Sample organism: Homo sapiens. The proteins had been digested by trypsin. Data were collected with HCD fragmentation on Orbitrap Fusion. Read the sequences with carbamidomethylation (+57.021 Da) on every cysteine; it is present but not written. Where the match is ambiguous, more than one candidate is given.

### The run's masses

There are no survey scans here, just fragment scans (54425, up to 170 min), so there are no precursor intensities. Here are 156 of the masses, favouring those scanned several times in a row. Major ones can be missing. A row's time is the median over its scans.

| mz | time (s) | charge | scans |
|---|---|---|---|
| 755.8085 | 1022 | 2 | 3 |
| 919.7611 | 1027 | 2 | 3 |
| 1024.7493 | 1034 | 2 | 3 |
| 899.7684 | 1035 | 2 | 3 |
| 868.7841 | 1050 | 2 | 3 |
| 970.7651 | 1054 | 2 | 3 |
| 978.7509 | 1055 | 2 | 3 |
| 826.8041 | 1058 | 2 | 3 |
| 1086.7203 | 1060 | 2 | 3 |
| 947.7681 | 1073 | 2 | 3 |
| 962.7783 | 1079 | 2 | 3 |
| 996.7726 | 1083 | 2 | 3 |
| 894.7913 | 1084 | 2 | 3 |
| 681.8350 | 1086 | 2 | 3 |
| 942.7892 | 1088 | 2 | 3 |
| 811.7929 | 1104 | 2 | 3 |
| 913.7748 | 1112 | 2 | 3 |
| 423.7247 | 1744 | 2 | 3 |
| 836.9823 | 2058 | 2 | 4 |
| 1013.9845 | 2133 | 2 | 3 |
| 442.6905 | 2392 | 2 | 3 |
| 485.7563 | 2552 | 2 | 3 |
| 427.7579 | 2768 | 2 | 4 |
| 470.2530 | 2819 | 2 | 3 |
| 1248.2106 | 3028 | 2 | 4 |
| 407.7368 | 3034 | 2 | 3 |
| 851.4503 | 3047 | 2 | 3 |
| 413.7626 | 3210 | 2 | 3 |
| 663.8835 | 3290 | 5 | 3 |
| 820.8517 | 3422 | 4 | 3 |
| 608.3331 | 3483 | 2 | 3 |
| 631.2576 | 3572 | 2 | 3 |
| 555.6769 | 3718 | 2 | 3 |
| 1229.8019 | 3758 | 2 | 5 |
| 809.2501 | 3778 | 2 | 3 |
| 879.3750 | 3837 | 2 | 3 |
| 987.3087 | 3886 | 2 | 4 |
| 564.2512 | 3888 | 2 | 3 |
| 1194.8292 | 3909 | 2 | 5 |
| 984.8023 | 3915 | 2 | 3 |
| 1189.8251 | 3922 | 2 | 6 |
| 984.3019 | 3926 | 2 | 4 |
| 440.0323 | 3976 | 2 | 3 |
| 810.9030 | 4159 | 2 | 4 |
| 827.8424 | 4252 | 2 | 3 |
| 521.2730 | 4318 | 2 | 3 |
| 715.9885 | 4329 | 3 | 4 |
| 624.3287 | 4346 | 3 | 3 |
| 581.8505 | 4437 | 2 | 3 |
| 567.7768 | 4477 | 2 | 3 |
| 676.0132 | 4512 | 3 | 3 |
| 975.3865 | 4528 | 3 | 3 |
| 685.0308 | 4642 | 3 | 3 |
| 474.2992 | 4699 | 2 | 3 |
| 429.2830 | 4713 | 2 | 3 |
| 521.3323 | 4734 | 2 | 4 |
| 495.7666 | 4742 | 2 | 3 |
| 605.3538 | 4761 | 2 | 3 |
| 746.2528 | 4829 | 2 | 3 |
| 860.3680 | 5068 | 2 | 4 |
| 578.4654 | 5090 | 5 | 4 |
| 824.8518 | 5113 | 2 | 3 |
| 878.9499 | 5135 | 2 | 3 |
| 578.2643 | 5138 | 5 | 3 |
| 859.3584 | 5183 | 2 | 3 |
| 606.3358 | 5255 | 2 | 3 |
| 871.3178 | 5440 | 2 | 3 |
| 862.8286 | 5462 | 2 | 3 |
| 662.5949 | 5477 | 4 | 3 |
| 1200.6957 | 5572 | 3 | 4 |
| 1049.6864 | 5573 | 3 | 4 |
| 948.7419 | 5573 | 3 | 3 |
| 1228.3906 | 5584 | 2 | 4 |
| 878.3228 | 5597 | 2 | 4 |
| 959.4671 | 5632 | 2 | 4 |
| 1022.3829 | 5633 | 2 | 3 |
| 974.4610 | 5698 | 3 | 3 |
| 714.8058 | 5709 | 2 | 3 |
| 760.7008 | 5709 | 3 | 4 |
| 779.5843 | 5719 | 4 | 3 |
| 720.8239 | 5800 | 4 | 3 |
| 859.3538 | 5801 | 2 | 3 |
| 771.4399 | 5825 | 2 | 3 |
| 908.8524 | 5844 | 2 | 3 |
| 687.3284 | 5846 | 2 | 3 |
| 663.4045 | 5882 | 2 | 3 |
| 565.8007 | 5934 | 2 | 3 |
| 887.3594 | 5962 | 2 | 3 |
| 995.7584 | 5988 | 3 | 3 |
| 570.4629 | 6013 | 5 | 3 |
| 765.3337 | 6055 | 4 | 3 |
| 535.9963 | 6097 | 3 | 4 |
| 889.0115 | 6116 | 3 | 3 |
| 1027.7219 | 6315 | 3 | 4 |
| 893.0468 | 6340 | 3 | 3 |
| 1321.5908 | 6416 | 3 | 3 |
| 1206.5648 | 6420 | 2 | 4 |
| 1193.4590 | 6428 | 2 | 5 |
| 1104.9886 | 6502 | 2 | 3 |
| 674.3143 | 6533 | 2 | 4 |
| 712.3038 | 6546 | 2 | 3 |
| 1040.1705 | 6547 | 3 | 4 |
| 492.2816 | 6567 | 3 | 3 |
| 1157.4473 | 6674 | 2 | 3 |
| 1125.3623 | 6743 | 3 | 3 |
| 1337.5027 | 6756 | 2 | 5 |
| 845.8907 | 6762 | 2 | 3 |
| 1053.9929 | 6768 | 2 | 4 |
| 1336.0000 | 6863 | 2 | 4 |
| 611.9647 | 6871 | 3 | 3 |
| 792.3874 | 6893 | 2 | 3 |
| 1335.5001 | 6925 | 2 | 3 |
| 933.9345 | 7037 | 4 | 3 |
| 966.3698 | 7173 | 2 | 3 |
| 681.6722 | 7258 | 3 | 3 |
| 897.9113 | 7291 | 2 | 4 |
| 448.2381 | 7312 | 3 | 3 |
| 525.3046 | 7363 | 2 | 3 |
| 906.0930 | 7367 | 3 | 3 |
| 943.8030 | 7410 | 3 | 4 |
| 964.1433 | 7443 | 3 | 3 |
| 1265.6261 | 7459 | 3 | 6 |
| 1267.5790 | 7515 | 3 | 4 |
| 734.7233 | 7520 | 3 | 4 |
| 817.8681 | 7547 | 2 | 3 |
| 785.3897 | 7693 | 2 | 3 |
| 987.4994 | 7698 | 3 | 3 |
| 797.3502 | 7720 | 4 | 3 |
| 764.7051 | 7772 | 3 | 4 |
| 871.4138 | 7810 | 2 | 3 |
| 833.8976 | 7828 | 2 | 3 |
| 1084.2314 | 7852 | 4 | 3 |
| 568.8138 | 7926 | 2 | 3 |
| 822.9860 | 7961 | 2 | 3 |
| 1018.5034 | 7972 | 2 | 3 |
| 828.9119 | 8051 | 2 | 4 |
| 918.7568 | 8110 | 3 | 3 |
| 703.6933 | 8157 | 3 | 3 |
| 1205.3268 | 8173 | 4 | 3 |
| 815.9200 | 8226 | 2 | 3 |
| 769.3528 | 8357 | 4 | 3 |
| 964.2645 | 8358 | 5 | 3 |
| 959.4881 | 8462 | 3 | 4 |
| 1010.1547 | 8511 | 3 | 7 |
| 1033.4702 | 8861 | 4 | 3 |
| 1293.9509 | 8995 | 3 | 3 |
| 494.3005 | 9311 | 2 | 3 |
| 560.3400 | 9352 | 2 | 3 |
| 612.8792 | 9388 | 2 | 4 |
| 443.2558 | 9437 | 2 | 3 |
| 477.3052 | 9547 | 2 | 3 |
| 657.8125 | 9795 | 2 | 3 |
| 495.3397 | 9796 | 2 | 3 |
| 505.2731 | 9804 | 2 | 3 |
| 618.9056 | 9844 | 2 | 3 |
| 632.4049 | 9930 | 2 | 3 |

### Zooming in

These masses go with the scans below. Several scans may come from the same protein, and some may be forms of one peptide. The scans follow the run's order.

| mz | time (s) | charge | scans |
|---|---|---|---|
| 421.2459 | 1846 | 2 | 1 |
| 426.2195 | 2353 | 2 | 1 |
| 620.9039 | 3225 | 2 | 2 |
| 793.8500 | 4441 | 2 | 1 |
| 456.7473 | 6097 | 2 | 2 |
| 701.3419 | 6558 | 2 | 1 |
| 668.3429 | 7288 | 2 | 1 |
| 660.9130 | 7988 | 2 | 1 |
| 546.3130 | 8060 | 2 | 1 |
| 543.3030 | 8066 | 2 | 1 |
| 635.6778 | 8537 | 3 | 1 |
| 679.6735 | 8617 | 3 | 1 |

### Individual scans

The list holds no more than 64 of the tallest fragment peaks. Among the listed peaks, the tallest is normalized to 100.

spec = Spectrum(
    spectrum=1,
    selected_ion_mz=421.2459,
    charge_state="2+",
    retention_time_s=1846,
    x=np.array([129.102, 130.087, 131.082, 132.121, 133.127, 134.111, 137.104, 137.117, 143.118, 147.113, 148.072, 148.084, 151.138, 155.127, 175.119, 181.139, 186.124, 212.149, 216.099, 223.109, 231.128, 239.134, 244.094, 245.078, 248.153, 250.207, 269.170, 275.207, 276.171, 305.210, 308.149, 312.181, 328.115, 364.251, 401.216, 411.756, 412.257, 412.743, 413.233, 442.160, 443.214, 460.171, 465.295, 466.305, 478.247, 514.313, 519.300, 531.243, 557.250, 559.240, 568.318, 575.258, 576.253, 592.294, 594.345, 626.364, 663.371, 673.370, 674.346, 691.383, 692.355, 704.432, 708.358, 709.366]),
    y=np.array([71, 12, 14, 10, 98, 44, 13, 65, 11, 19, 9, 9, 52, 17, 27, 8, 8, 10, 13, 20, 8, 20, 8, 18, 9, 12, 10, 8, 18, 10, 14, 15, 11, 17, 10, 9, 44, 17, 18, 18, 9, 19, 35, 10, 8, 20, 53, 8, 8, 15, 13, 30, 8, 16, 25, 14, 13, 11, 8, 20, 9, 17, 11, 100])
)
Proposed sequence: K(+4)DETNVK(+4), probability 0.99
Source protein: Heterogeneous nuclear ribonucleoproteins C1/C2 (HNRNPC, P07910)
Annotated peaks:
  151.14 y1 +K(+4)
  250.21 y2 +V
  364.25 y3 +N
  465.30 y4 +T
  594.35 y5 +E
  709.37 y6 +D
  248.15 b2 +K(+4)D
  478.25 b4 +ET
  592.29 b5 +N
  133.13 y1-18
  134.11 y1-17
  231.13 b2-17
  575.26 b5-17
  460.17 internal DETN

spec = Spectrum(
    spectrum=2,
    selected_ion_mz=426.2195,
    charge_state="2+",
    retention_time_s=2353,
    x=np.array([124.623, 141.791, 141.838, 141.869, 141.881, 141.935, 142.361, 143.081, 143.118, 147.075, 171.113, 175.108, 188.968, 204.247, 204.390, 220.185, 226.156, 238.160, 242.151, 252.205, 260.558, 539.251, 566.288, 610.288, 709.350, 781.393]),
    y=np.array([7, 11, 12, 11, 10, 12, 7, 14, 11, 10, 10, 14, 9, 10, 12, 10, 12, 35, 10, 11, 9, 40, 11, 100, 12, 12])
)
Proposed sequence: AAVAGEDGR(+6), probability 0.99
Source protein: Heterogeneous nuclear ribonucleoproteins C1/C2 (HNRNPC, P07910) (or a close relative)
Annotated peaks:
  238.16 y2 +GR(+6)
  539.25 y5 +GED
  610.29 y6 +A
  709.35 y7 +V
  143.08 b2 +AA
  242.15 b3 +V
  143.12 internal AV-28
  171.11 internal AV

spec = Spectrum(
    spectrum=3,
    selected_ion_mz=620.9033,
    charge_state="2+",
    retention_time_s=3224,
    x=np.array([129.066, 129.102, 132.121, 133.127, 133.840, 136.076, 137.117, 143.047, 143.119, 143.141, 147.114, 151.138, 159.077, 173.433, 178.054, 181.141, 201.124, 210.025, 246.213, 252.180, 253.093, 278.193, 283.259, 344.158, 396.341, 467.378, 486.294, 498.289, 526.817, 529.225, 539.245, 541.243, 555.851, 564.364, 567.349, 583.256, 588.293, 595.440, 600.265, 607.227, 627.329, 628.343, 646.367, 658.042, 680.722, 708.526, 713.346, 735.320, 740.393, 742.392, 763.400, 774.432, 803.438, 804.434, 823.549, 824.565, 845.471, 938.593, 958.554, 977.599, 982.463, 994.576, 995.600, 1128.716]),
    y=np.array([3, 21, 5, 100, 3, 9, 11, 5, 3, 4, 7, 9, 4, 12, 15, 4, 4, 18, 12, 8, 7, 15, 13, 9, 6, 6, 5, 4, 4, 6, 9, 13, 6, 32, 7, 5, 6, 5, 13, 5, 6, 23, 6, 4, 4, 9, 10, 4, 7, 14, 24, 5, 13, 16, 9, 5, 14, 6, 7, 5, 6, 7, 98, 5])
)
Proposed sequence: LK(+4)GDDLQAIK(+4)K(+4), probability 0.99
Source protein: Heterogeneous nuclear ribonucleoproteins C1/C2 (HNRNPC, P07910)
Annotated peaks:
  151.14 y1 +K(+4)
  283.26 y2 +K(+4)
  396.34 y3 +I
  467.38 y4 +A
  595.44 y5 +Q
  708.53 y6 +L
  823.55 y7 +D
  938.59 y8 +D
  995.60 y9 +G
  564.36 y10^2 +K(+4)
  246.21 b2 +LK(+4)
  646.37 b6
  774.43 b7 +Q
  845.47 b8 +A
  958.55 b9 +I
  133.13 y1-18
  977.60 y9-18
  555.85 y10-17^2

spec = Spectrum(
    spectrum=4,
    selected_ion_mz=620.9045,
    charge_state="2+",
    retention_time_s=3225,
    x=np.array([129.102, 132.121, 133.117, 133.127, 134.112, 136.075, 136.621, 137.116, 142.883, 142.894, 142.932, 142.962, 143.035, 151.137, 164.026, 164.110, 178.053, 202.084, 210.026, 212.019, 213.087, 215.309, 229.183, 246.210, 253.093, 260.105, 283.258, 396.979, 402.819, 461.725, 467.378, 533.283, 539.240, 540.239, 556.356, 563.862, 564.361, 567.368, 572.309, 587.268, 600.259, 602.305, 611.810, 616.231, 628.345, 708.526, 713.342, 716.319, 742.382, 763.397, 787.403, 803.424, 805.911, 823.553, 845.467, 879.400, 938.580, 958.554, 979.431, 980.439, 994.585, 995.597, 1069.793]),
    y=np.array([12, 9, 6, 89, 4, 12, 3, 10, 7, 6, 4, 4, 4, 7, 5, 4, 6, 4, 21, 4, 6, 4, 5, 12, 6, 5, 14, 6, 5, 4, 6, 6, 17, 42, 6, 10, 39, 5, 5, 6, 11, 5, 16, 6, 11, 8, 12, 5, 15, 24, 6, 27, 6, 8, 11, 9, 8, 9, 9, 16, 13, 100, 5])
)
Same precursor as scan 3 and at about the same time. Shared peaks include scan 3's y1, y2, y4, y6, y7, y8, y9 and y10^2.
Proposed sequence: LK(+4)GDDLQAIK(+4)K(+4), probability 0.99
Source protein: Heterogeneous nuclear ribonucleoproteins C1/C2 (HNRNPC, P07910)
Annotated peaks:
  151.14 y1 +K(+4)
  283.26 y2 +K(+4)
  467.38 y4 +AI
  708.53 y6 +LQ
  823.55 y7 +D
  938.58 y8 +D
  995.60 y9 +G
  564.36 y10^2 +K(+4)
  246.21 b2 +LK(+4)
  533.28 b5 +GDD
  845.47 b8 +LQA
  958.55 b9 +I
  133.13 y1-18
  134.11 y1-17
  229.18 b2-17

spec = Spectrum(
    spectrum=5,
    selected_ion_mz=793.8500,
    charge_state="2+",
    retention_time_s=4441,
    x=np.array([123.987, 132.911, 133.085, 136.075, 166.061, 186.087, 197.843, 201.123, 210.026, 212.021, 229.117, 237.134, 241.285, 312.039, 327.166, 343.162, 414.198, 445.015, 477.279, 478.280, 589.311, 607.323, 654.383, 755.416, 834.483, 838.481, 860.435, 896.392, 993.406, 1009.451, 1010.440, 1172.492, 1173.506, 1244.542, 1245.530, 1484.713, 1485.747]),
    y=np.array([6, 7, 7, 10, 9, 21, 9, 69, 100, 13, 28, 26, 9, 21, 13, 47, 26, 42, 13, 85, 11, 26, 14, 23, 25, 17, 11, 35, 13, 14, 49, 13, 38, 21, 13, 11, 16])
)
Proposed sequence: DINAYNCEEPTEK(+4), probability 0.99
Source protein: Peroxiredoxin-6 (PRDX6, P30041)
Annotated peaks:
  478.28 y4
  607.32 y5 +E
  896.39 y7 +CE
  1010.44 y8 +N
  1173.51 y9 +Y
  1244.54 y10 +A
  229.12 b2 +DI
  343.16 b3 +N
  414.20 b4 +A
  589.31 y5-18
  993.41 y8-17
  201.12 a2
  186.09 internal NA
  136.08 immonium Y

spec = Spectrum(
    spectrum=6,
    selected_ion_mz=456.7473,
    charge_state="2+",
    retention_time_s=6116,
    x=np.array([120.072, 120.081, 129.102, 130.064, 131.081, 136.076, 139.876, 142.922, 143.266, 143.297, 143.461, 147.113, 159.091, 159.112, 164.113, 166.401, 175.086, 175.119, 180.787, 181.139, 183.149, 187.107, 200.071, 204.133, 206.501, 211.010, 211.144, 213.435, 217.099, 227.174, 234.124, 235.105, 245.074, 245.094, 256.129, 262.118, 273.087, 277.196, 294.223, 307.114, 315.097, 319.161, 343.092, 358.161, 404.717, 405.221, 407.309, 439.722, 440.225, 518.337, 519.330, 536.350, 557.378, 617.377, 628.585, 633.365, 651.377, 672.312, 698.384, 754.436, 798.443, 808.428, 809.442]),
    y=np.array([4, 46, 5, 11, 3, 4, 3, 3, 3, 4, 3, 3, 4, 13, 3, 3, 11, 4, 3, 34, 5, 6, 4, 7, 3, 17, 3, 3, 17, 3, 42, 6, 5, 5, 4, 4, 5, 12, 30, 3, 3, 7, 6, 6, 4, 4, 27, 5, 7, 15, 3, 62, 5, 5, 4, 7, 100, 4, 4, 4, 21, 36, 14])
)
Proposed sequence: NFDEILR(+6), probability 0.99
Source protein: Peroxiredoxin-6 (PRDX6, P30041)
Annotated peaks:
  181.14 y1 +R(+6)
  294.22 y2 +L
  407.31 y3 +I
  536.35 y4 +E
  651.38 y5 +D
  798.44 y6 +F
  262.12 b2 +NF
  164.11 y1-17
  277.20 y2-17
  518.34 y4-18
  633.37 y5-18
  245.09 b2-17
  234.12 a2
  227.17 internal IL
  358.16 internal DEI
  120.08 immonium F

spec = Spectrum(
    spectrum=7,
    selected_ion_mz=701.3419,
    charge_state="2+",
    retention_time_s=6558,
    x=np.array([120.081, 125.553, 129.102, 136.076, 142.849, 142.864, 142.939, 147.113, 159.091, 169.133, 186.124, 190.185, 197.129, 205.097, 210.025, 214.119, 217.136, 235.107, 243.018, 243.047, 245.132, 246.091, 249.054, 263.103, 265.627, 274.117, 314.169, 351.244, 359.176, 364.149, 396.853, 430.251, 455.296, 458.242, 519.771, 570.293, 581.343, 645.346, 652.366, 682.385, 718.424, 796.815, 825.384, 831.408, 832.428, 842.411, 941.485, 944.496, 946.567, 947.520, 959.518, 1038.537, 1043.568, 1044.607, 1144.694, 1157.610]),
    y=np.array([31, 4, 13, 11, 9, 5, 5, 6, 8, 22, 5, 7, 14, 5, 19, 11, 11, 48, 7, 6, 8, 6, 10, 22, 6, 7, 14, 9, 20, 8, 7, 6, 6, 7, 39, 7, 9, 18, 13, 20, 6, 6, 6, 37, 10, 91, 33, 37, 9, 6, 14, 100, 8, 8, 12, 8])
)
Proposed sequence: DFTPVCTTELGR(+6), probability 0.99
Source protein: Peroxiredoxin-6 (PRDX6, P30041)
Annotated peaks:
  351.24 y3 +LGR(+6)
  581.34 y5 +TE
  682.39 y6 +T
  842.41 y7 +C
  941.49 y8 +V
  1038.54 y9 +P
  519.77 y9^2
  570.29 y10^2 +T
  263.10 b2 +DF
  364.15 b3 +T
  825.38 y7-17
  235.11 a2
  169.13 internal PV-28
  197.13 internal PV
  120.08 immonium F

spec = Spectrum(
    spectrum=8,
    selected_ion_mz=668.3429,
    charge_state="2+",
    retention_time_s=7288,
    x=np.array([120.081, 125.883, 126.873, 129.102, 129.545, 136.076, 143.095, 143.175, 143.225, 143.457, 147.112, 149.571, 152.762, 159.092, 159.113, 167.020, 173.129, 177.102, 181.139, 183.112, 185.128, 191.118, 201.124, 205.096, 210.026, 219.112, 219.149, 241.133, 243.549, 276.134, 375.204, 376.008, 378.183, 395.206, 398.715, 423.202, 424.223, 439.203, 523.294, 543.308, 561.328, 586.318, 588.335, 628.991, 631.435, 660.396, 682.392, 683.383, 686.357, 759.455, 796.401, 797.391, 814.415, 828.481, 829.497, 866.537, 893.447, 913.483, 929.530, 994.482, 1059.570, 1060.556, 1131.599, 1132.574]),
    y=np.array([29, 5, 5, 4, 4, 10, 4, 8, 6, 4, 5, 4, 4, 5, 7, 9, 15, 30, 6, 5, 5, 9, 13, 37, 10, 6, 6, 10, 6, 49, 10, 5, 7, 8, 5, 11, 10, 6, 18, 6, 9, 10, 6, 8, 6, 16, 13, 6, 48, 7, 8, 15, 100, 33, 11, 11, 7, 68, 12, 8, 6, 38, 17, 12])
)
Proposed sequence: GFAFVQYVNER(+6), probability 0.99
Source protein: Heterogeneous nuclear ribonucleoproteins C1/C2 (HNRNPC, P07910)
Annotated peaks:
  181.14 y1 +R(+6)
  424.22 y3 +NE
  523.29 y4 +V
  686.36 y5 +Y
  814.42 y6 +Q
  913.48 y7 +V
  1060.56 y8 +F
  1131.60 y9 +A
  205.10 b2 +GF
  276.13 b3 +A
  423.20 b4 +F
  796.40 y6-18
  797.39 y6-17
  177.10 a2
  395.21 a4
  191.12 internal FA-28
  219.11 internal FA
  375.20 internal FVQ
  120.08 immonium F
  136.08 immonium Y

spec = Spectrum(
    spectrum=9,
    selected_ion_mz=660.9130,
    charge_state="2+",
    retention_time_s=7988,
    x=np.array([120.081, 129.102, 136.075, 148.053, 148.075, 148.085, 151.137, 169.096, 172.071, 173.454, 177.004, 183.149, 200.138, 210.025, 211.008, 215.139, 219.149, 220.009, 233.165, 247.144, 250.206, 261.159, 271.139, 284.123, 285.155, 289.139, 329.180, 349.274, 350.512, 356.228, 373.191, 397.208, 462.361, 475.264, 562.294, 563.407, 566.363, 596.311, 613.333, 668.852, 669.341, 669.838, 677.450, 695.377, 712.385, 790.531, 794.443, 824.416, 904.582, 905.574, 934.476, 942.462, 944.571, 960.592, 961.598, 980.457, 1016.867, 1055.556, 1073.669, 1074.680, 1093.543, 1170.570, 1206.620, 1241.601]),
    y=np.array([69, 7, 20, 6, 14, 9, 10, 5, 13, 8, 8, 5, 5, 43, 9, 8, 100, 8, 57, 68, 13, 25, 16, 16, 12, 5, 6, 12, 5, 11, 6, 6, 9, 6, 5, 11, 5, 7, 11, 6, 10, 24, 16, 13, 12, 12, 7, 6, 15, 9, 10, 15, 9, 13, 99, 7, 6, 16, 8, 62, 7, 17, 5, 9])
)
Proposed sequence: VFIGNLNTLVVK(+4), probability 0.99
Source protein: Heterogeneous nuclear ribonucleoproteins C1/C2 (HNRNPC, P07910) (or a close relative)
Annotated peaks:
  151.14 y1 +K(+4)
  250.21 y2 +V
  349.27 y3 +V
  462.36 y4 +L
  563.41 y5 +T
  677.45 y6 +N
  790.53 y7 +L
  904.58 y8 +N
  961.60 y9 +G
  1074.68 y10 +I
  247.14 b2 +VF
  944.57 y9-17
  219.15 a2
  172.07 internal GN
  215.14 internal TL
  233.17 internal FI-28
  261.16 internal FI
  285.16 internal IGN
  329.18 internal LNT
  120.08 immonium F

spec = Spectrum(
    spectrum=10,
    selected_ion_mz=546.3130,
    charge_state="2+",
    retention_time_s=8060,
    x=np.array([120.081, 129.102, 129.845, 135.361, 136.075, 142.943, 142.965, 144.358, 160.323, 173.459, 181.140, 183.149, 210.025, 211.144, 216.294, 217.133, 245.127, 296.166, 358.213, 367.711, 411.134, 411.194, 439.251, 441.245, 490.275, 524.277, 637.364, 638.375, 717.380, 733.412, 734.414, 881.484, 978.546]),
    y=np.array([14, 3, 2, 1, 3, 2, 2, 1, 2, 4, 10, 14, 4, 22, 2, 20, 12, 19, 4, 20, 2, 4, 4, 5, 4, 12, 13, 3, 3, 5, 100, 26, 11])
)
Proposed sequence: LPFPIIDDR(+6), probability 0.99
Source protein: Peroxiredoxin-6 (PRDX6, P30041)
Annotated peaks:
  181.14 y1 +R(+6)
  296.17 y2 +D
  411.19 y3 +D
  524.28 y4 +I
  637.36 y5 +I
  734.41 y6 +P
  367.71 y6^2
  881.48 y7 +F
  441.25 y7^2
  211.14 b2 +LP
  358.21 b3 +F
  183.15 a2
  217.13 internal PF-28
  245.13 internal PF
  120.08 immonium F

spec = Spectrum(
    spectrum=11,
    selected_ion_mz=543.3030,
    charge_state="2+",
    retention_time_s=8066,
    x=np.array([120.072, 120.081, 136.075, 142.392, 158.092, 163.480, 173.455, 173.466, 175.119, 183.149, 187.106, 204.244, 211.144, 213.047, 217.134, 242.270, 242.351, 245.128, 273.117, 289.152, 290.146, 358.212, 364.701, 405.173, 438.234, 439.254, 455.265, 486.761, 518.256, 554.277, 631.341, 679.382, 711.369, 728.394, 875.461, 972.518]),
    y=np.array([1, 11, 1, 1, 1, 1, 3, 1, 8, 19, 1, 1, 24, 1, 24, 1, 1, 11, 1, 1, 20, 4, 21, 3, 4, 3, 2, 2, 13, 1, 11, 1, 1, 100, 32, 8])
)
Against scan 10, this peptide measures about 6.02 Da lighter. Shared peaks include scan 10's b2 and b3. Shifted by that mass: scan 10's y1 to 175.12, y2 to 290.15, y3 to 405.17, y4 to 518.26, y5 to 631.34.
Proposed sequence: LPFPIIDDR, probability 0.99
Source protein: Peroxiredoxin-6 (PRDX6, P30041)
Annotated peaks:
  175.12 y1 +R
  290.15 y2 +D
  405.17 y3 +D
  518.26 y4 +I
  631.34 y5 +I
  728.39 y6 +P
  364.70 y6^2
  875.46 y7 +F
  438.23 y7^2
  972.52 y8 +P
  486.76 y8^2
  211.14 b2 +LP
  358.21 b3 +F
  455.27 b4 +P
  158.09 y1-17
  273.12 y2-17
  711.37 y6-17
  183.15 a2
  217.13 internal PF-28
  245.13 internal PF
  439.25 internal PIID
  120.08 immonium F

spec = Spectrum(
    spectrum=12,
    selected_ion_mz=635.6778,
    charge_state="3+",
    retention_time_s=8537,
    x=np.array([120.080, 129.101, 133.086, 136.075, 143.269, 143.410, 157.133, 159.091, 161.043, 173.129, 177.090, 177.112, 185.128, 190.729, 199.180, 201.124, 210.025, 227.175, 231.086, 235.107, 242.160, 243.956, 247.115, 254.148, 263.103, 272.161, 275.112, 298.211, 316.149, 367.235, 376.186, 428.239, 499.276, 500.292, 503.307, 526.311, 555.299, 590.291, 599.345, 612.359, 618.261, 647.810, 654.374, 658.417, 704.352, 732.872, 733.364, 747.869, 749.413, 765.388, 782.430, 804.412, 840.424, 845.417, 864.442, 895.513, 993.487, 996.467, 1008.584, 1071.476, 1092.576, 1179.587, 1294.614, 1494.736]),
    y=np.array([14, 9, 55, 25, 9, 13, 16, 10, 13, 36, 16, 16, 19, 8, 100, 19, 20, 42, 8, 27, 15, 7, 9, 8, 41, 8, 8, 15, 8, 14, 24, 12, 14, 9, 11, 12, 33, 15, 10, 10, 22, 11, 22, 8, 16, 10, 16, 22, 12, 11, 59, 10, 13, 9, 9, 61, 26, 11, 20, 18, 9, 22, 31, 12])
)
Proposed sequence: LIALSIDSVEDHLAWSK(+8), probability 0.99
Source protein: Peroxiredoxin-6 (PRDX6, P30041)
Annotated peaks:
  242.16 y2 +SK(+8)
  428.24 y3 +W
  499.28 y4 +A
  612.36 y5 +L
  749.41 y6 +H
  864.44 y7 +D
  993.49 y8 +E
  1179.59 y10 +SV
  590.29 y10^2
  1294.61 y11 +D
  647.81 y11^2
  704.35 y12^2 +I
  1494.74 y13 +S
  747.87 y13^2
  804.41 y14^2 +L
  227.18 b2 +LI
  298.21 b3 +A
  199.18 a2
  254.15 internal ALS-18
  272.16 internal ALS
  316.15 internal SID
  159.09 immonium W

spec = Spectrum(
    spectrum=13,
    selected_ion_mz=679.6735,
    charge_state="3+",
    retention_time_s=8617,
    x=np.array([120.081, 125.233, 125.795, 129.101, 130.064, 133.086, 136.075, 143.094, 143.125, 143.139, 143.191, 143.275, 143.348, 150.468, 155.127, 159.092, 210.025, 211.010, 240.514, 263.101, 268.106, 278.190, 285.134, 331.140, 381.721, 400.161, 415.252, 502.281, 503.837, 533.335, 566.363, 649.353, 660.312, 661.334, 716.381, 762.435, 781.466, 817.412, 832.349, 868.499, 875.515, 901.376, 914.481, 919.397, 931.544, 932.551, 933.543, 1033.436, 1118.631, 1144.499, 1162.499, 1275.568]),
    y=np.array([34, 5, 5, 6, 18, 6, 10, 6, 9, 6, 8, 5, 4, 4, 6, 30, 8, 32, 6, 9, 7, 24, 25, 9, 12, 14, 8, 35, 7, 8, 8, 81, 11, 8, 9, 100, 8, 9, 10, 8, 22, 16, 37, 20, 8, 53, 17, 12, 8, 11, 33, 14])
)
Proposed sequence: FHDFLGDSWGILFSHPR(+6), probability 0.99
Source protein: Peroxiredoxin-6 (PRDX6, P30041)
Annotated peaks:
  278.19 y2 +PR(+6)
  415.25 y3 +H
  502.28 y4 +S
  649.35 y5 +F
  762.44 y6 +L
  381.72 y6^2
  875.52 y7 +I
  932.55 y8 +G
  1118.63 y9 +W
  285.13 b2 +FH
  400.16 b3 +D
  660.31 b5 +FL
  832.35 b7 +GD
  919.40 b8 +S
  1162.50 b10 +WG
  1275.57 b11 +I
  901.38 b8-18
  1144.50 b10-18
  263.10 internal DF
  331.14 internal SWG
  120.08 immonium F
  159.09 immonium W

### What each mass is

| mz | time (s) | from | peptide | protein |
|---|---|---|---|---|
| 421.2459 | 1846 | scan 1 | K(+4)DETNVK(+4) | HNRNPC |
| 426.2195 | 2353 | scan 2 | AAVAGEDGR(+6) | HNRNPC (or a close relative) |
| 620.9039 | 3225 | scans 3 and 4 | LK(+4)GDDLQAIK(+4)K(+4) | HNRNPC |
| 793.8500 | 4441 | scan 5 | DINAYNCEEPTEK(+4) | PRDX6 |
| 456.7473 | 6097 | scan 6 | NFDEILR(+6) | PRDX6 |
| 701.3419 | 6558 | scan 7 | DFTPVCTTELGR(+6) | PRDX6 |
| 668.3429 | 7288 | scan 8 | GFAFVQYVNER(+6) | HNRNPC |
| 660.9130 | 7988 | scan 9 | VFIGNLNTLVVK(+4) | HNRNPC (or a close relative) |
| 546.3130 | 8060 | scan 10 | LPFPIIDDR(+6) | PRDX6 |
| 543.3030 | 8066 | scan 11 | LPFPIIDDR | PRDX6 |
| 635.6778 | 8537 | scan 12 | LIALSIDSVEDHLAWSK(+8) | PRDX6 |
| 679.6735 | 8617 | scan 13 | FHDFLGDSWGILFSHPR(+6) | PRDX6 |

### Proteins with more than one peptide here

- Scans 1, 2, 3, 4, 8 and 9: 5 peptides of Heterogeneous nuclear ribonucleoproteins C1/C2 (HNRNPC, P07910). These scans cover residues 18-29, 51-61, 65-73, 188-198 and 244-250 of its 306 residues. 2 of the peptides could also come from a close relative.
- Scans 5, 6, 7, 10, 11, 12 and 13: 6 peptides of Peroxiredoxin-6 (PRDX6, P30041). These scans cover residues 25-53, 68-106 and 156-162 of its 224 residues.